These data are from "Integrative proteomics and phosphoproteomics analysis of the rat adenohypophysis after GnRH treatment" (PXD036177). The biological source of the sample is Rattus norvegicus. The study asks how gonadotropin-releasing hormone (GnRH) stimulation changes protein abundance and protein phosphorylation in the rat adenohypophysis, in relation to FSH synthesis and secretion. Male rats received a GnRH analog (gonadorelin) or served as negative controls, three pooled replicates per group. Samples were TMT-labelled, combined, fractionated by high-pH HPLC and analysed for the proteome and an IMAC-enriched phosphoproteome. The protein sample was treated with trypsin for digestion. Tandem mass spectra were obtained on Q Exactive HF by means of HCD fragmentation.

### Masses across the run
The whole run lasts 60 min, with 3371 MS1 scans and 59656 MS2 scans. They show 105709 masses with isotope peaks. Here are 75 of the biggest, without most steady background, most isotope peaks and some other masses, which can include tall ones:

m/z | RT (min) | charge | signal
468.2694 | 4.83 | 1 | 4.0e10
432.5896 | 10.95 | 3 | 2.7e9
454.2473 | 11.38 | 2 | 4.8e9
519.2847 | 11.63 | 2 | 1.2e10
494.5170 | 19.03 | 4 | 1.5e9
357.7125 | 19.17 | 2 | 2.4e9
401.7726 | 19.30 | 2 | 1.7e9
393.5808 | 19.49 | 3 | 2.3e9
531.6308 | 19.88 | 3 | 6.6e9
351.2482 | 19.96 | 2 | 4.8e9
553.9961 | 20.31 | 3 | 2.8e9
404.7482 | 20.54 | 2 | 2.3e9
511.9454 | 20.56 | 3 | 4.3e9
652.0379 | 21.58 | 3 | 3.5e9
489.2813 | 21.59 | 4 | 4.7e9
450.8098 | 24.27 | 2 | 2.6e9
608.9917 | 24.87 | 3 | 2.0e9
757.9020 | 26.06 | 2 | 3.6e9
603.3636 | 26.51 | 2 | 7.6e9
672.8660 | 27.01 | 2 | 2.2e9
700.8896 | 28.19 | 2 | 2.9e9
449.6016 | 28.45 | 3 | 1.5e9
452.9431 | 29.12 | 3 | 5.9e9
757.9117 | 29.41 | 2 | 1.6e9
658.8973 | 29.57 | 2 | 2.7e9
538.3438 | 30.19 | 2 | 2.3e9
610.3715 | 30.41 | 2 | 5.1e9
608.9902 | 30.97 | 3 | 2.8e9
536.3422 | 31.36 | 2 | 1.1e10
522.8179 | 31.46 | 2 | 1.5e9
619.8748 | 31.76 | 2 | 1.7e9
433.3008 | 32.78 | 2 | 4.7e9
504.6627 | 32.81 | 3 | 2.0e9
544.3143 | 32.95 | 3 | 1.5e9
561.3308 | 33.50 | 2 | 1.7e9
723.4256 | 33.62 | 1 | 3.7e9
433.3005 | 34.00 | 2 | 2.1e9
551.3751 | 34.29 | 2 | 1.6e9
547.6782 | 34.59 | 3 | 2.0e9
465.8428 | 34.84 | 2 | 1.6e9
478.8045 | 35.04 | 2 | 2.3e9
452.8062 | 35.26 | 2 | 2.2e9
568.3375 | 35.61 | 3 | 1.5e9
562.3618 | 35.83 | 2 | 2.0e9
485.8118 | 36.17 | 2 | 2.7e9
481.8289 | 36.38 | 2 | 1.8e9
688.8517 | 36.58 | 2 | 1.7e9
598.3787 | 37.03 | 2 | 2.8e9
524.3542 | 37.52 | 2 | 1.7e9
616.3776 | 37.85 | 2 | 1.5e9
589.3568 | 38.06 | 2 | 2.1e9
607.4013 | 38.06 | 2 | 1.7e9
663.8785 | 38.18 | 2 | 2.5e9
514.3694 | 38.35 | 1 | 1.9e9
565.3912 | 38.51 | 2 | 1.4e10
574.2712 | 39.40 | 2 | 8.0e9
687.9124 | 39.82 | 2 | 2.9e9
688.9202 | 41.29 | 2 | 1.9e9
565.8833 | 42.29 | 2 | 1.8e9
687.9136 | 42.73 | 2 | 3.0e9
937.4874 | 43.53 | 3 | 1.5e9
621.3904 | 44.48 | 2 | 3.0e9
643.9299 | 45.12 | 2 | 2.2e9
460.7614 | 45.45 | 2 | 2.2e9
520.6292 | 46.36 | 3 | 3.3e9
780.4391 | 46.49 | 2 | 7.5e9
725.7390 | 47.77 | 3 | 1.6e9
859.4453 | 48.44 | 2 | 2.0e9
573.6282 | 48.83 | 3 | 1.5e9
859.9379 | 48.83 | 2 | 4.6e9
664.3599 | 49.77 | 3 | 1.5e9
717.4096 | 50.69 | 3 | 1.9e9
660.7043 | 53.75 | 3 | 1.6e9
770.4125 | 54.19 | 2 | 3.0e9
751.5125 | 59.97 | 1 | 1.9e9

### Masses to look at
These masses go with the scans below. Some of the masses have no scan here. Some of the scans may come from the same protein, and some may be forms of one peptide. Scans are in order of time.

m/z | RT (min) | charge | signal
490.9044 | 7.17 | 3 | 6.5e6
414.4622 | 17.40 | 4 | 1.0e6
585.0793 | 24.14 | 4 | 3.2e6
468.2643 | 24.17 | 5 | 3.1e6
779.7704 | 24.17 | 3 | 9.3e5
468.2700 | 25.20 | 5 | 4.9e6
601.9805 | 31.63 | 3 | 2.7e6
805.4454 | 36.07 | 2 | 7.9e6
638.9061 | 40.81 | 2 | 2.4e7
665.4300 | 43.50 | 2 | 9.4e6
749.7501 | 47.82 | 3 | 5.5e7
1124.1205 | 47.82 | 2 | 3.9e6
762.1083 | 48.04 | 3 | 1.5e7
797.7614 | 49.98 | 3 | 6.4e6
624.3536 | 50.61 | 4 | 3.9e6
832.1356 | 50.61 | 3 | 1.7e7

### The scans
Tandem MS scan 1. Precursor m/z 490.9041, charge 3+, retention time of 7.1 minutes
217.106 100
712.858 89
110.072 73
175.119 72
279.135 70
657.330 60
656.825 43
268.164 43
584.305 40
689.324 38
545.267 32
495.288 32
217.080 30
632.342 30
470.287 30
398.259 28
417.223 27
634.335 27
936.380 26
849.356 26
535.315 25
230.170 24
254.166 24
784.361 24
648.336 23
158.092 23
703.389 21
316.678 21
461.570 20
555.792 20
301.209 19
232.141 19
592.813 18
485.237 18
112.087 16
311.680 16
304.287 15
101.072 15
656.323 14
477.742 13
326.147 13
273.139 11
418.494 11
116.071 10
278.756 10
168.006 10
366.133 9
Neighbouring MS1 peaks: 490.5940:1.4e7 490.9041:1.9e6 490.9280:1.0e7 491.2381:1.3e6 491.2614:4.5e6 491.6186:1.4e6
Peptide candidates:
1. (tmt)-APHSC(cam)GSPSEGR | 99%
Fragment assignments:
175.119	y1
232.141	y2
545.267	y5
273.139	y5²⁺
689.324	y7
849.356	y8
936.380	y9
301.209	b1
398.259	b2
535.315	b3
268.164	b3²⁺
311.680	b4²⁺
158.092	y1-NH3
110.072	imm. H
112.087	imm. R-NH3
230.170	tag ion

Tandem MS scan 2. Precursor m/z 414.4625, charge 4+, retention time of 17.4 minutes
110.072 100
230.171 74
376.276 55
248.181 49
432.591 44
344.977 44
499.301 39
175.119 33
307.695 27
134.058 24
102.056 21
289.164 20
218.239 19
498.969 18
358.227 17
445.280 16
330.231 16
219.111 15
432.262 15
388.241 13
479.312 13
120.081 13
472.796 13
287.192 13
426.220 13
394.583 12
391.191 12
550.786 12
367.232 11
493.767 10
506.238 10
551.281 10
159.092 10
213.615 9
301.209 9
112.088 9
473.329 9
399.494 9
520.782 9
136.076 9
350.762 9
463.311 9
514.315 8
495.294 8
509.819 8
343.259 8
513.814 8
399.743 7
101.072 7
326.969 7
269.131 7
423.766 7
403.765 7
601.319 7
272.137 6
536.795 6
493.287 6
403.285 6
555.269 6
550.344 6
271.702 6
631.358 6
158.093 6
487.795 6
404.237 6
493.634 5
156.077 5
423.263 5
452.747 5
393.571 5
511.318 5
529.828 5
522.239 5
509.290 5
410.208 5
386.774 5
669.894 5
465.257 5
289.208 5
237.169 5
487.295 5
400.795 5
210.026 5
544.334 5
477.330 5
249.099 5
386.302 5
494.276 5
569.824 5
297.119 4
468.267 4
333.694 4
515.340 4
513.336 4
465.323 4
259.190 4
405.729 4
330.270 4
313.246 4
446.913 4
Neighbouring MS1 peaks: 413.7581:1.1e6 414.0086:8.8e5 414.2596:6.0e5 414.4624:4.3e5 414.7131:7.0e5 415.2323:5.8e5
Peptide candidates:
1. (tmt)-RLDWEGNEHNR | 99%
Fragment assignments:
175.119	y1
289.164	y2
426.220	y3
213.615	y3²⁺
555.269	y4
307.695	b3²⁺
465.257	b5²⁺
493.767	b6²⁺
550.786	b7²⁺
158.093	y1-NH3
272.137	y2-NH3
269.131	y4-H2O²⁺
410.208	precursor-NH3⁴⁺
102.056	imm. E
110.072	imm. H
112.088	imm. R-NH3
159.092	imm. W
230.171	tag ion

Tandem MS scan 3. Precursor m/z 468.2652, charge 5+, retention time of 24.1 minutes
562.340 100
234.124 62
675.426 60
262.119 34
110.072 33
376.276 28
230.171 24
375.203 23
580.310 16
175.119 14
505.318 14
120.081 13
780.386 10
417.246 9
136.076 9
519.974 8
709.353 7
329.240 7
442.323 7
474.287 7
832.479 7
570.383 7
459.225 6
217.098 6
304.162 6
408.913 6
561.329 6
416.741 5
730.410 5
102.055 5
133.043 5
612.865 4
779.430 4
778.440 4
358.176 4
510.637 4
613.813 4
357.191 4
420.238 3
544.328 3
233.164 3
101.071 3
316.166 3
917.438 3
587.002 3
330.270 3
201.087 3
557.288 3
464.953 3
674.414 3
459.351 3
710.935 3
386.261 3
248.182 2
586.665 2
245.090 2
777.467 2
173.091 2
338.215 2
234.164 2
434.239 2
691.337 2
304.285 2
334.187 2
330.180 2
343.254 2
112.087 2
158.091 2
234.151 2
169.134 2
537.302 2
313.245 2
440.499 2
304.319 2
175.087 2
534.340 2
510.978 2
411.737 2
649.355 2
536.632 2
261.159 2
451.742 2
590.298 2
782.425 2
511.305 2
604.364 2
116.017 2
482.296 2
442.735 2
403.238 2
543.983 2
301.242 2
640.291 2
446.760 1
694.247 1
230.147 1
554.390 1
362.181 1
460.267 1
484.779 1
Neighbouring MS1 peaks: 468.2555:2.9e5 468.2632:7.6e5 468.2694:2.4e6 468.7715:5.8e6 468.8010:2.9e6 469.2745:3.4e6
Peptide candidates:
1. (tmt)-VLQC(cam)HK(tmt)PVHAEYLER | 99%
Fragment assignments:
175.119	y1
304.162	y2
417.246	y3
580.310	y4
709.353	y5
780.386	y6
917.438	y7
459.225	y7²⁺
557.288	y9²⁺
536.632	y11³⁺
329.240	b1
442.323	b2
570.383	b3
730.410	b4
434.239	b5²⁺
612.865	b6²⁺
408.913	b6³⁺
710.935	b8²⁺
474.287	b8³⁺
519.974	b9³⁺
586.665	b11³⁺
158.091	y1-NH3
691.337	y5-H2O
604.364	b6-NH3²⁺
301.242	a1
334.187	int. PVH
554.390	int. K(tmt)PV
101.071	imm. Q
102.055	imm. E
110.072	imm. H
112.087	imm. R-NH3
133.043	imm. C(cam)
136.076	imm. Y
230.171	tag ion
587.002	b11³⁺ iso1

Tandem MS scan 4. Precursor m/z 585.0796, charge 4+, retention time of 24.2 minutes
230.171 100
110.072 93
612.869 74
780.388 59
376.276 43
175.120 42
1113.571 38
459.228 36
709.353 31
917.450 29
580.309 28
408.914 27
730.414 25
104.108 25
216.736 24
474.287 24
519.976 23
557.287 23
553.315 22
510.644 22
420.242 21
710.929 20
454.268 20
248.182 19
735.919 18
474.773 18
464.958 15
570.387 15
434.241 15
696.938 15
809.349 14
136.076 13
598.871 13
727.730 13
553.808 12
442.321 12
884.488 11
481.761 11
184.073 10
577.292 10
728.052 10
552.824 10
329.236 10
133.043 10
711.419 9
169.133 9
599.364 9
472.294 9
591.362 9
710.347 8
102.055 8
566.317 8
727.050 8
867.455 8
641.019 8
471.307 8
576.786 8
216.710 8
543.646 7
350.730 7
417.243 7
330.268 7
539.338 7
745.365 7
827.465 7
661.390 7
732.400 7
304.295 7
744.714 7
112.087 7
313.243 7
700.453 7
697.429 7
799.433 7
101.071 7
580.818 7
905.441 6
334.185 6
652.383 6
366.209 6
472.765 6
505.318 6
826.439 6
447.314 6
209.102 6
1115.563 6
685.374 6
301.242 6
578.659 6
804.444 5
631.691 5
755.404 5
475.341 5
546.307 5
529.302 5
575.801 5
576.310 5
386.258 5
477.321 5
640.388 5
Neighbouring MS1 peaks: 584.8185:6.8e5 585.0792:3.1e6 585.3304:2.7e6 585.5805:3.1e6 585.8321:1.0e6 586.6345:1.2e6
Same neutral mass as scan 3, in a different charge state and at about the same time. Shared peaks include that scan's y1, y3, y4, y5, y6, y7, y7²⁺ and y9²⁺.
Peptide candidates:
1. (tmt)-VLQC(cam)HK(tmt)PVHAEYLER | 99%
Fragment assignments:
175.120	y1
417.243	y3
580.309	y4
709.353	y5
780.388	y6
917.450	y7
459.228	y7²⁺
1113.571	y9
557.287	y9²⁺
735.919	y10²⁺
804.444	y11²⁺
329.236	b1
442.321	b2
570.387	b3
730.414	b4
867.455	b5
434.241	b5²⁺
612.869	b6²⁺
408.914	b6³⁺
661.390	b7²⁺
710.929	b8²⁺
474.287	b8³⁺
519.976	b9³⁺
543.646	b10³⁺
641.019	b12³⁺
652.383	b7-H2O²⁺
301.242	a1
580.818	precursor-NH3⁴⁺
209.102	int. HA
334.185	int. PVH
101.071	imm. Q
102.055	imm. E
110.072	imm. H
112.087	imm. R-NH3
133.043	imm. C(cam)
136.076	imm. Y
230.171	tag ion

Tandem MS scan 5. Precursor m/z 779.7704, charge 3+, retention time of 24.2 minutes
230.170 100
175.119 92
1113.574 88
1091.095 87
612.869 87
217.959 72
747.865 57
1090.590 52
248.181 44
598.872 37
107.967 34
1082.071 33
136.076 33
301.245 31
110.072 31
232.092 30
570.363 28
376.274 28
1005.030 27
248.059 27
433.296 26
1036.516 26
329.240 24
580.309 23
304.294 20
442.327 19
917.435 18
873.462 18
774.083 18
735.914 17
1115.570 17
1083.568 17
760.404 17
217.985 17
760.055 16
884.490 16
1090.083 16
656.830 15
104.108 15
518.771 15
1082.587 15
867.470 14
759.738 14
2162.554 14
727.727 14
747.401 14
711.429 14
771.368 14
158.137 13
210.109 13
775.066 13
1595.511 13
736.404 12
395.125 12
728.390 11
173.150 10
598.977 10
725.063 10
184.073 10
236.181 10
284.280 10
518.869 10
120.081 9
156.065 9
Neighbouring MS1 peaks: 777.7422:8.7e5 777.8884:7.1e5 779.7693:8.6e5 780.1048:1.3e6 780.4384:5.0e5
The same neutral mass as scan 4, in a different charge state and at about the same time. Recurring here: that scan's b2, b5, b6²⁺, y1, y4, y7, y9 and y10²⁺.
Peptide candidates:
1. (tmt)-VLQC(cam)HK(tmt)PVHAEYLER | 99%
Fragment assignments:
175.119	y1
580.309	y4
917.435	y7
1113.574	y9
735.914	y10²⁺
1005.030	y14²⁺
329.240	b1
442.327	b2
867.470	b5
612.869	b6²⁺
301.245	a1
774.083	precursor-NH3³⁺
110.072	imm. H
136.076	imm. Y
230.170	tag ion

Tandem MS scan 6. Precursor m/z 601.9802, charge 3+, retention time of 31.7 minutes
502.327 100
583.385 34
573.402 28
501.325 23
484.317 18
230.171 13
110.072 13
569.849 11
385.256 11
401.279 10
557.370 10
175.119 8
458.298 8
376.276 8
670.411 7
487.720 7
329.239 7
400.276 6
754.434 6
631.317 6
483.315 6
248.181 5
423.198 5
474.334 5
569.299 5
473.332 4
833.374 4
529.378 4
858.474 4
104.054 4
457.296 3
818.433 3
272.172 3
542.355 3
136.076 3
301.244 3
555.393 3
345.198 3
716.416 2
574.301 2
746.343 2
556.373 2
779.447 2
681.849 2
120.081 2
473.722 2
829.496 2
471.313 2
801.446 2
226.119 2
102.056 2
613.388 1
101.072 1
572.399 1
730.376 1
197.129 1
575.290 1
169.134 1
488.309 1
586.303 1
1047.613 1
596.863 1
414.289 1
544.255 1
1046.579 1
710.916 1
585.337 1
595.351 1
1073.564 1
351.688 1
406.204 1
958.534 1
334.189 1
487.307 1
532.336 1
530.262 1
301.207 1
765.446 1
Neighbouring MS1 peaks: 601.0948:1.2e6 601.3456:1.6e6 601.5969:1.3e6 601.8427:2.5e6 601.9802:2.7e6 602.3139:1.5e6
Peptide candidates:
1. (tmt)-AAVAAGMGLSDGPAGSSR | 90%
Fragment assignments:
175.119	y1
406.204	y4
574.301	y6
631.317	y7
746.343	y8
833.374	y9
301.207	b1
471.313	b3
542.355	b4
613.388	b5
670.411	b6
801.446	b7
858.474	b8
104.054	imm. M
230.171	tag ion

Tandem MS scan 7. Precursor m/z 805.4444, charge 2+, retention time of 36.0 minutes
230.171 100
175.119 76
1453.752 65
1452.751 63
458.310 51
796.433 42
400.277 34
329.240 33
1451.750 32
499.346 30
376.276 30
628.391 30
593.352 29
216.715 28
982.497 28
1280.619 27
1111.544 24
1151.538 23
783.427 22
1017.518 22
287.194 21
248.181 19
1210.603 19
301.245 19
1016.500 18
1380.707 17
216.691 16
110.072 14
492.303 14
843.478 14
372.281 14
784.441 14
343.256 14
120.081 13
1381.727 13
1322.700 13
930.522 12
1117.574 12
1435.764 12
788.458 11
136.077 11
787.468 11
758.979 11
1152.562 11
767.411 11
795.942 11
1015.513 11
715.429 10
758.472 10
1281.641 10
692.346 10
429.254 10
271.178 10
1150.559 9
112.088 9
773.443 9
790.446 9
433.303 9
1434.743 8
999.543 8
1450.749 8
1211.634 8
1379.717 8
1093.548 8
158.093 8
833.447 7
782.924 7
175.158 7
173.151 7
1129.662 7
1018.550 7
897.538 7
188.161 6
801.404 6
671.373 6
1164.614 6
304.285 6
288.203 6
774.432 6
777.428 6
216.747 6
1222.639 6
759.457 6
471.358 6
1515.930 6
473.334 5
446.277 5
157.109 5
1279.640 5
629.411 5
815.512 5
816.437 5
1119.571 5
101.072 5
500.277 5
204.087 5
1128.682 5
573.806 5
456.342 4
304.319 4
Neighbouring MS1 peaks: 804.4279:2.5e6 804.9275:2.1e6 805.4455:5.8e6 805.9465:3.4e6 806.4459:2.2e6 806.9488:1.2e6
Peptide candidates:
1. (tmt)-GLVESQSSFGTLR | 99%
Fragment assignments:
175.119	y1
288.203	y2
446.277	y4
593.352	y5
767.411	y7
982.497	y9
1111.544	y10
1210.603	y11
287.194	b1
400.277	b2
499.346	b3
628.391	b4
715.429	b5
843.478	b6
930.522	b7
1164.614	b9
1322.700	b11
1435.764	b12
157.109	y1-H2O
158.093	y1-NH3
271.178	y2-NH3
429.254	y4-NH3
1093.548	y10-H2O
999.543	b8-H2O
372.281	a2
471.358	a3
796.433	precursor-H2O²⁺
101.072	imm. Q
112.088	imm. R-NH3
120.081	imm. F
230.171	tag ion

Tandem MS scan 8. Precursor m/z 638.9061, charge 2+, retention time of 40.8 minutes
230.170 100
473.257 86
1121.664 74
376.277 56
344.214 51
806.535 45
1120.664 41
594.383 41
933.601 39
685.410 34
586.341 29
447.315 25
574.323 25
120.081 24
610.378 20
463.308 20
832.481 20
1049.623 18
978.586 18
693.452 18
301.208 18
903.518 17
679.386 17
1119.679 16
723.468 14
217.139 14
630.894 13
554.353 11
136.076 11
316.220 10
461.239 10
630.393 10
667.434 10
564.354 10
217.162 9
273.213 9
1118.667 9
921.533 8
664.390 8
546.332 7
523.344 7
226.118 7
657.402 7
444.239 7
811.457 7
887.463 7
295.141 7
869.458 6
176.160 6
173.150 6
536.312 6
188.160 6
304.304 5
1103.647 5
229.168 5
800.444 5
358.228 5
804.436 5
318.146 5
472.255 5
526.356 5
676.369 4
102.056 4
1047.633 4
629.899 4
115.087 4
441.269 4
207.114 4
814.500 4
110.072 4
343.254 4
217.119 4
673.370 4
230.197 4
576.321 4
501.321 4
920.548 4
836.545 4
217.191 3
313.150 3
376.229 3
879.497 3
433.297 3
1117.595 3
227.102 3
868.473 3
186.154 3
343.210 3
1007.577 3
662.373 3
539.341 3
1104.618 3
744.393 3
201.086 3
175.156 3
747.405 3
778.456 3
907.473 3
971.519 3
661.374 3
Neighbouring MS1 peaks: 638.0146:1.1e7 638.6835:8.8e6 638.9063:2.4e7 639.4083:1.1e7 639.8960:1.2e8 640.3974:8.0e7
Peptide candidates:
1. (tmt)-NPIIFSK(tmt) | 99%
Fragment assignments:
376.277	y1
463.308	y2
610.378	y3
723.468	y4
836.545	y5
933.601	y6
344.214	b1
441.269	b2
554.353	b3
667.434	b4
814.500	b5
316.220	a1
526.356	a3
629.899	precursor-H2O²⁺
630.393	precursor-NH3²⁺
120.081	imm. F
230.170	tag ion
630.894	precursor-NH3²⁺ iso1
Further peaks fit a co-eluting peptide: (tmt)-AGDLVFAK(tmt) [z=2] - b2 358.228, y2 447.315, b3 473.257, b4 586.341, y3 594.383, b5 685.410, y4 693.452, y5 806.535, b6 832.481, b7 903.518, y7 978.586

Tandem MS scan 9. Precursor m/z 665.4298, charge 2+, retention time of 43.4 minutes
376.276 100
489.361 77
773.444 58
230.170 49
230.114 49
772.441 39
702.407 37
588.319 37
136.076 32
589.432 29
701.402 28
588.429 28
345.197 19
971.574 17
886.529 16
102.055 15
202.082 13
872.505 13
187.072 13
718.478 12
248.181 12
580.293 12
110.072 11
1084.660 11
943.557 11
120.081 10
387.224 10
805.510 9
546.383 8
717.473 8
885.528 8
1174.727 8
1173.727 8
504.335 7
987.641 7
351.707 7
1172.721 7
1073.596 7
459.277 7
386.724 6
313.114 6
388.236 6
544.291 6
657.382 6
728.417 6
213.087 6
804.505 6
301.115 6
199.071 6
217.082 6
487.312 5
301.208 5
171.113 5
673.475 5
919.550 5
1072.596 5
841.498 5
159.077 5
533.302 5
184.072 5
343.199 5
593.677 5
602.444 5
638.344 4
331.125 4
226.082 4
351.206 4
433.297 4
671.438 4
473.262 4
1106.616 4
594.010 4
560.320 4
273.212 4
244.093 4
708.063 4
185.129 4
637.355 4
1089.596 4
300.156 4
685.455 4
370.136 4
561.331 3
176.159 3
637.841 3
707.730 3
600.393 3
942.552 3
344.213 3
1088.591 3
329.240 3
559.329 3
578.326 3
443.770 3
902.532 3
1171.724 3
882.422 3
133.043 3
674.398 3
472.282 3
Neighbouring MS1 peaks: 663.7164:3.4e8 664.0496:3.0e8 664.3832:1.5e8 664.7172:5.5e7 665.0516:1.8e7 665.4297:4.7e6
Peptide candidates:
1. (tmt)-DQAIALLK(tmt) | 99%
Fragment assignments:
376.276	y1
489.361	y2
602.444	y3
673.475	y4
345.197	b1
473.262	b2
544.291	b3
657.382	b4
728.417	b5
841.498	b6
230.170	tag ion

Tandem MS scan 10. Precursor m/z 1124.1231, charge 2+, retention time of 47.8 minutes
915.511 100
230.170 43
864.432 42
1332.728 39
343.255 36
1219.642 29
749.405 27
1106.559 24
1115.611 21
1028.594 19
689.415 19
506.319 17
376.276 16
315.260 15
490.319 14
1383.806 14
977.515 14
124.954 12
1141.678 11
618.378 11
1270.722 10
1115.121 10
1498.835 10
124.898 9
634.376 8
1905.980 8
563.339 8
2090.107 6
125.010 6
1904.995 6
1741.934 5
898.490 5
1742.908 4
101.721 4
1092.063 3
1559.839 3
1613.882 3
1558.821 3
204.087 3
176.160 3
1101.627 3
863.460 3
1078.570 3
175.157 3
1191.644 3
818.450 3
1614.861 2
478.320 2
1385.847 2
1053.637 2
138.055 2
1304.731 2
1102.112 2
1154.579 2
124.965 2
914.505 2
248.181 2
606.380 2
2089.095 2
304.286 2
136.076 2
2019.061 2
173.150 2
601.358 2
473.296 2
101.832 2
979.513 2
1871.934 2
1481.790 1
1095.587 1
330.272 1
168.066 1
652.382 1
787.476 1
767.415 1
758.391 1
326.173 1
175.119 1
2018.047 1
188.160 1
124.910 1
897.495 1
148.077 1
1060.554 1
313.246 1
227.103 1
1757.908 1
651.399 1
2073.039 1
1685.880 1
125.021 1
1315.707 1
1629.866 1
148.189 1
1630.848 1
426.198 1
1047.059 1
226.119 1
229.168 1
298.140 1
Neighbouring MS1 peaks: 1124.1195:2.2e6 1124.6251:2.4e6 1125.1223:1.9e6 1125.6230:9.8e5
Peptide candidates:
1. (tmt)-IYGADDIELLPEAQNK(tmt) | 99%
Fragment assignments:
376.276	y1
490.319	y2
618.378	y3
689.415	y4
818.450	y5
915.511	y6
1028.594	y7
1141.678	y8
1270.722	y9
1383.806	y10
1498.835	y11
1741.934	y14
1904.995	y15
343.255	b1
506.319	b2
563.339	b3
634.376	b4
749.405	b5
864.432	b6
977.515	b7
1106.559	b8
1219.642	b9
1332.728	b10
1558.821	b12
1629.866	b13
1757.908	b14
473.296	y2-NH3
897.495	y6-H2O
898.490	y6-NH3
315.260	a1
478.320	a2
606.380	a4
1078.570	a8
1191.644	a9
1304.731	a10
1115.121	precursor-H2O²⁺
1115.611	precursor-NH3²⁺
227.103	int. PE
298.140	int. PEA
426.198	int. PEAQ
136.076	imm. Y
230.170	tag ion

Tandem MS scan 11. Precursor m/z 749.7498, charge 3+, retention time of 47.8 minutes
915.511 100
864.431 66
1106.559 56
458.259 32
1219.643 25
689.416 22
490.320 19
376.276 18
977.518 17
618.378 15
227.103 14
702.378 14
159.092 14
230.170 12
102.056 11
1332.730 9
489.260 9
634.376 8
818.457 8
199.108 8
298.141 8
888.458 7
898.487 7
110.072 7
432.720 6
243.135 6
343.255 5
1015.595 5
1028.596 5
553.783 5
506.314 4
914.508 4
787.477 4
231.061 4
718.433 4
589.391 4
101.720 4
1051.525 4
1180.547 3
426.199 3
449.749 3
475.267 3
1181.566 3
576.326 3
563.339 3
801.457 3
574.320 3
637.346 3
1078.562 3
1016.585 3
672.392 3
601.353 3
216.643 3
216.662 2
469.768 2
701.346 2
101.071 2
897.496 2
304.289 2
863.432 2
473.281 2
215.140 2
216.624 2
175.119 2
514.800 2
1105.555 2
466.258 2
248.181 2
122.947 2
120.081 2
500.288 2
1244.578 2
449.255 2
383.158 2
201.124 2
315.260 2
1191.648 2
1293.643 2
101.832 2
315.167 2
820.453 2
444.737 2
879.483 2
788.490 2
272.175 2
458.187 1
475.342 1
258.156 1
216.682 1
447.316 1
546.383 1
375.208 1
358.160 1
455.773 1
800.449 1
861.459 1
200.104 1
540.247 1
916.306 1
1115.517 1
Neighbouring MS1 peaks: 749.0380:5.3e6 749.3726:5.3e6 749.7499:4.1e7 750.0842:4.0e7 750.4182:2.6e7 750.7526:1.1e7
Same neutral mass as scan 10, at another charge and at about the same time. Recurring here: that scan's b10, y1, y2, y3, y4, y5, y6 and y7.
Peptide candidates:
1. (tmt)-IYGADDIELLPEAQNK(tmt) | 99%
Fragment assignments:
376.276	y1
490.320	y2
618.378	y3
689.416	y4
818.457	y5
915.511	y6
458.259	y6²⁺
1028.596	y7
514.800	y7²⁺
343.255	b1
506.314	b2
563.339	b3
634.376	b4
864.431	b6
977.518	b7
1106.559	b8
1219.643	b9
1332.730	b10
601.353	y3-NH3
672.392	y4-NH3
800.449	y5-H2O
897.496	y6-H2O
898.487	y6-NH3
449.255	y6-H2O²⁺
449.749	y6-NH3²⁺
315.260	a1
1078.562	a8
1191.648	a9
199.108	int. PE-CO
200.104	int. AQ
215.140	int. IE-CO
227.103	int. PE
231.061	int. DD
243.135	int. IE
298.141	int. PEA
358.160	int. DIE
426.199	int. PEAQ
101.071	imm. Q
102.056	imm. E
230.170	tag ion

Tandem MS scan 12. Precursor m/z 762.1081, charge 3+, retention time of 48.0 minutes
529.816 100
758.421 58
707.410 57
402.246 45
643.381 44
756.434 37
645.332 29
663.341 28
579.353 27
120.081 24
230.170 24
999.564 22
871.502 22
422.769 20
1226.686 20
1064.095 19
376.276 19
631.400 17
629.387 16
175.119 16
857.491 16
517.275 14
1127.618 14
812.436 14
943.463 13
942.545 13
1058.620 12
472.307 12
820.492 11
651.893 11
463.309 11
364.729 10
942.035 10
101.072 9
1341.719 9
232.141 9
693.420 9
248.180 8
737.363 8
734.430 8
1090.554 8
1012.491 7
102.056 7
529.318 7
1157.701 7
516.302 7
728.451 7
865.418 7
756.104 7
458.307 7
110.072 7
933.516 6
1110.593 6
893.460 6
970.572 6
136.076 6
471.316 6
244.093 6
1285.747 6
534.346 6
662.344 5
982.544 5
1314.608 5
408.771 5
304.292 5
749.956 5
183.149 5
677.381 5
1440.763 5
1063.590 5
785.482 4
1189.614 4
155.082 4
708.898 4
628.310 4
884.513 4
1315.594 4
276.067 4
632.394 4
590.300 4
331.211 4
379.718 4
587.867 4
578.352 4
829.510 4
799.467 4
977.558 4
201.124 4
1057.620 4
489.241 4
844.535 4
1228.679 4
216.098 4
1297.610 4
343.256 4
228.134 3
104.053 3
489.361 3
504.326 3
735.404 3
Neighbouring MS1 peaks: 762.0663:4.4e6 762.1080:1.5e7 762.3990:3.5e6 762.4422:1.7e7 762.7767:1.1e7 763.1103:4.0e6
Peptide candidates:
1. (tmt)-K(tmt)QEVDVQQLIQDAVGR | 99%
Fragment assignments:
175.119	y1
232.141	y2
331.211	y3
402.246	y4
517.275	y5
645.332	y6
758.421	y7
379.718	y7²⁺
871.502	y8
999.564	y9
1127.618	y10
1226.686	y11
1341.719	y12
1440.763	y13
844.535	b3
422.769	b3²⁺
472.307	b4²⁺
1058.620	b5
529.816	b5²⁺
1157.701	b6
579.353	b6²⁺
1285.747	b7
643.381	b7²⁺
707.410	b8²⁺
820.492	b10²⁺
884.513	b11²⁺
942.035	b12²⁺
977.558	b13²⁺
628.310	y6-NH3
982.544	y9-NH3
1110.593	y10-NH3
933.516	b12-NH3²⁺
756.104	precursor-H2O³⁺
756.434	precursor-NH3³⁺
216.098	int. QD-CO
228.134	int. VQ
244.093	int. QD
101.072	imm. Q
102.056	imm. E
230.170	tag ion
Further peaks fit a co-eluting peptide: (tmt)-IQPEDMFVC(cam)DINEQDISGPPASK(tmt) [z=4] - y1 376.276, y2 463.309, b2 471.316, y3 534.346, y4 631.400, y5 728.451, b5 812.436, b7 1090.554, b8 1189.614, y10 1228.679

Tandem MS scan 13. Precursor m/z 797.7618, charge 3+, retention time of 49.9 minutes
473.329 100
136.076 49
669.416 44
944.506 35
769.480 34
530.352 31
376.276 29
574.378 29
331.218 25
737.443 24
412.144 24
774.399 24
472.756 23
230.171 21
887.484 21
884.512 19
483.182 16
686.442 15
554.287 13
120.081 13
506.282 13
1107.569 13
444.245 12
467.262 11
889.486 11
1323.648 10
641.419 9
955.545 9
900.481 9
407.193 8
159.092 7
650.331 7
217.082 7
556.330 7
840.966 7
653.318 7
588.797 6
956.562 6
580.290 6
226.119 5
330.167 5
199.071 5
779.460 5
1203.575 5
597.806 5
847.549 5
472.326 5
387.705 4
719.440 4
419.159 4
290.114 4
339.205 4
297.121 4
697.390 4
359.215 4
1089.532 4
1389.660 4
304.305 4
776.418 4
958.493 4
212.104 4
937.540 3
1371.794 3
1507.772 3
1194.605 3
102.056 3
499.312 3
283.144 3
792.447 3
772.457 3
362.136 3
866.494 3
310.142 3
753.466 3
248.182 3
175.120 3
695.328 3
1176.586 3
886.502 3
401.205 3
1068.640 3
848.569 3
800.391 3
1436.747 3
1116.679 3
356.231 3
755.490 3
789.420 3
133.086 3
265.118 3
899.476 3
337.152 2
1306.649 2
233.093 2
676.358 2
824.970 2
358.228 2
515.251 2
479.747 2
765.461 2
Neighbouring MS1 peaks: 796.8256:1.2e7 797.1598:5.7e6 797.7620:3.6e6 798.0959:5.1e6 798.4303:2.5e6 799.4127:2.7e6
Peptide candidates:
1. (tmt)-EFPGNLGYSELAFYTPK(tmt) | 99%
Fragment assignments:
376.276	y1
473.329	y2
574.378	y3
737.443	y4
884.512	y5
955.545	y6
1068.640	y7
359.215	b1
506.282	b2
774.399	b5
887.484	b6
944.506	b7
1107.569	b8
1194.605	b9
1323.648	b10
1436.747	b11
1507.772	b12
719.440	y4-H2O
866.494	y5-H2O
937.540	y6-H2O
1176.586	b9-H2O
331.218	a1
199.071	int. SE-H2O
217.082	int. SE
265.118	int. YT
330.167	int. SEL
401.205	int. SELA
102.056	imm. E
120.081	imm. F
136.076	imm. Y
230.171	tag ion

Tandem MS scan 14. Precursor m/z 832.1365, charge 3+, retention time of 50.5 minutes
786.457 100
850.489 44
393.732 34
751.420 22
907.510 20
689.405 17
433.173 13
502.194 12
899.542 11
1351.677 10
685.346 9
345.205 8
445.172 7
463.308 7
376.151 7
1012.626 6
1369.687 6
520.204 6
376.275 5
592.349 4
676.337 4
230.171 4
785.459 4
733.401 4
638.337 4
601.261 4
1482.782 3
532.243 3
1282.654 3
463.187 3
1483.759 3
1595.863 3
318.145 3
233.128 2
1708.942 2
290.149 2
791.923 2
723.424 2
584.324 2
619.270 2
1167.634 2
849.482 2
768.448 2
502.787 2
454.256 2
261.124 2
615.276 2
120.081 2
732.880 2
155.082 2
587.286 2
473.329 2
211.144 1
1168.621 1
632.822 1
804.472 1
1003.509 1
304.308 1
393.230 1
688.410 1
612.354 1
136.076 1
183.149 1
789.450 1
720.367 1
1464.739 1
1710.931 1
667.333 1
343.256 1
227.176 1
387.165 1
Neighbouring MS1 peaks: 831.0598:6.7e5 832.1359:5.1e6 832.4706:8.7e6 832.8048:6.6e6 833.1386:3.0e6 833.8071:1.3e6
Peptide candidates:
1. (tmt)-FSSSIVGPYDSIILPPESK(tmt) | 99%
Fragment assignments:
376.275	y1
463.308	y2
592.349	y3
689.405	y4
345.205	y4²⁺
786.457	y5
393.732	y5²⁺
899.542	y6
1012.626	y7
638.337	b4
751.420	b5
850.489	b6
907.510	b7
1167.634	b9
1282.654	b10
1369.687	b11
1482.782	b12
1595.863	b13
1708.942	b14
768.448	y5-H2O
1351.677	b11-H2O
723.424	a5
155.082	int. GP
183.149	int. LP-CO
211.144	int. LP
227.176	int. II
233.128	int. PY-CO
261.124	int. PY
318.145	int. GPY
376.151	int. PYD
433.173	int. GPYD
463.187	int. PYDS
120.081	imm. F
136.076	imm. Y
230.171	tag ion

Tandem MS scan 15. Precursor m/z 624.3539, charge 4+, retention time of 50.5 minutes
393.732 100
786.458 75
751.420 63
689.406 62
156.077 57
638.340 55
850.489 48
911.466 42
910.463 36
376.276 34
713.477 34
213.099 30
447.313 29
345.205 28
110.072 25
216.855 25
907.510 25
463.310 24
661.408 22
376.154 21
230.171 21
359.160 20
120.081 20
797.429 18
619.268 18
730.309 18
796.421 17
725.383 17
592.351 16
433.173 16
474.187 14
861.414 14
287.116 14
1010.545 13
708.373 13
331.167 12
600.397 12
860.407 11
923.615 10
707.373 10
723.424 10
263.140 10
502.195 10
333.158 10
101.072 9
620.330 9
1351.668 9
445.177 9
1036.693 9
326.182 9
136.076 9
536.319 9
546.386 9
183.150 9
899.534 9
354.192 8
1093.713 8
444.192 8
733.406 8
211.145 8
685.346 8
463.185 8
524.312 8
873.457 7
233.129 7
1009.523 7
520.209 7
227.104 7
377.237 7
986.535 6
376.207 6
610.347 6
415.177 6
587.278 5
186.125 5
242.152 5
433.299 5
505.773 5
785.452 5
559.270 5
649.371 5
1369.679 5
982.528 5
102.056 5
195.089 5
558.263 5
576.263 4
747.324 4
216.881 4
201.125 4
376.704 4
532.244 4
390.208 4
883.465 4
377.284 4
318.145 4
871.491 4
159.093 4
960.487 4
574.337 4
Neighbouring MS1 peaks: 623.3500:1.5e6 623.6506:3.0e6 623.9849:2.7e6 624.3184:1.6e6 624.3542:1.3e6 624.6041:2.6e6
Same neutral mass as scan 14, at another charge and at about the same time. Shared peaks include that scan's y1, y2, y3, y4, y4²⁺, y5, y5²⁺ and y6.
Peptide candidates:
1. (tmt)-FSSSIVGPYDSIILPPESK(tmt) | 99%
Fragment assignments:
376.276	y1
463.310	y2
592.351	y3
689.406	y4
345.205	y4²⁺
786.458	y5
393.732	y5²⁺
899.534	y6
377.237	b1
638.340	b4
751.420	b5
850.489	b6
907.510	b7
1369.679	b11
574.337	y3-H2O
620.330	b4-H2O
733.406	b5-H2O
1351.668	b11-H2O
723.424	a5
183.150	int. LP-CO
201.125	int. SI
211.145	int. LP
227.104	int. PE
318.145	int. GPY
433.173	int. GPYD
463.185	int. PYDS
576.263	int. PYDSI
102.056	imm. E
120.081	imm. F
136.076	imm. Y
230.171	tag ion

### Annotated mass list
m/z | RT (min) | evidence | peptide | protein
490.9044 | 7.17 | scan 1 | (tmt)-APHSC(cam)GSPSEGR | Tns2
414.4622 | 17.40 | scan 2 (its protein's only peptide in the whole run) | (tmt)-RLDWEGNEHNR | Brwd1 (rests on one peptide)
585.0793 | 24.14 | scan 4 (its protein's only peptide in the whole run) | (tmt)-VLQC(cam)HK(tmt)PVHAEYLER | Nudt4 (rests on one peptide)
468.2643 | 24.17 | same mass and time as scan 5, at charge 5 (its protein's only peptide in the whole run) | (tmt)-VLQC(cam)HK(tmt)PVHAEYLER | Nudt4 (rests on one peptide)
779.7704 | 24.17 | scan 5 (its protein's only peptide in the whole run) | (tmt)-VLQC(cam)HK(tmt)PVHAEYLER | Nudt4 (rests on one peptide)
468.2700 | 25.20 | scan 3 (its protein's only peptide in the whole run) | (tmt)-VLQC(cam)HK(tmt)PVHAEYLER | Nudt4 (rests on one peptide)
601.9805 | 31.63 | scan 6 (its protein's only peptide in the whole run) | (tmt)-AAVAAGMGLSDGPAGSSR | Yrdc (rests on one peptide)
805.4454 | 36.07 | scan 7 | (tmt)-GLVESQSSFGTLR | Gsdme
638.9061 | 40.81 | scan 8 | (tmt)-NPIIFSK(tmt) | Fahd2a
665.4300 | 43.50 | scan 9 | (tmt)-DQAIALLK(tmt) | Tns2
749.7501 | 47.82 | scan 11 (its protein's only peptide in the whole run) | (tmt)-IYGADDIELLPEAQNK(tmt) | Mthfd1 (rests on one peptide)
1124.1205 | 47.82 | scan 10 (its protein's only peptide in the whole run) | (tmt)-IYGADDIELLPEAQNK(tmt) | Mthfd1 (rests on one peptide)
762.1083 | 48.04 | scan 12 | (tmt)-K(tmt)QEVDVQQLIQDAVGR | Gsdme
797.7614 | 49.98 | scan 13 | (tmt)-EFPGNLGYSELAFYTPK(tmt) | Vps18
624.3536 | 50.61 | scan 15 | (tmt)-FSSSIVGPYDSIILPPESK(tmt) | Fahd2a
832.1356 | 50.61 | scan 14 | (tmt)-FSSSIVGPYDSIILPPESK(tmt) | Fahd2a

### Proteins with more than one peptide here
- Scans 1 and 9: 2 peptides of Tensin 2 (Tns2, A0A8I6AQ81). These scans cover residues 859-870 and 1193-1200 of its 1454 residues.
- Scans 7 and 12: 2 peptides of Gasdermin E (Gsdme, F1MAG0). These scans cover residues 107-135 of its 513 residues.
- Scans 8, 14 and 15: 2 peptides of Oxaloacetate tautomerase Fahd2a, mitochondrial (Fahd2a, B2RYW9). These scans cover residues 129-154 of its 313 residues.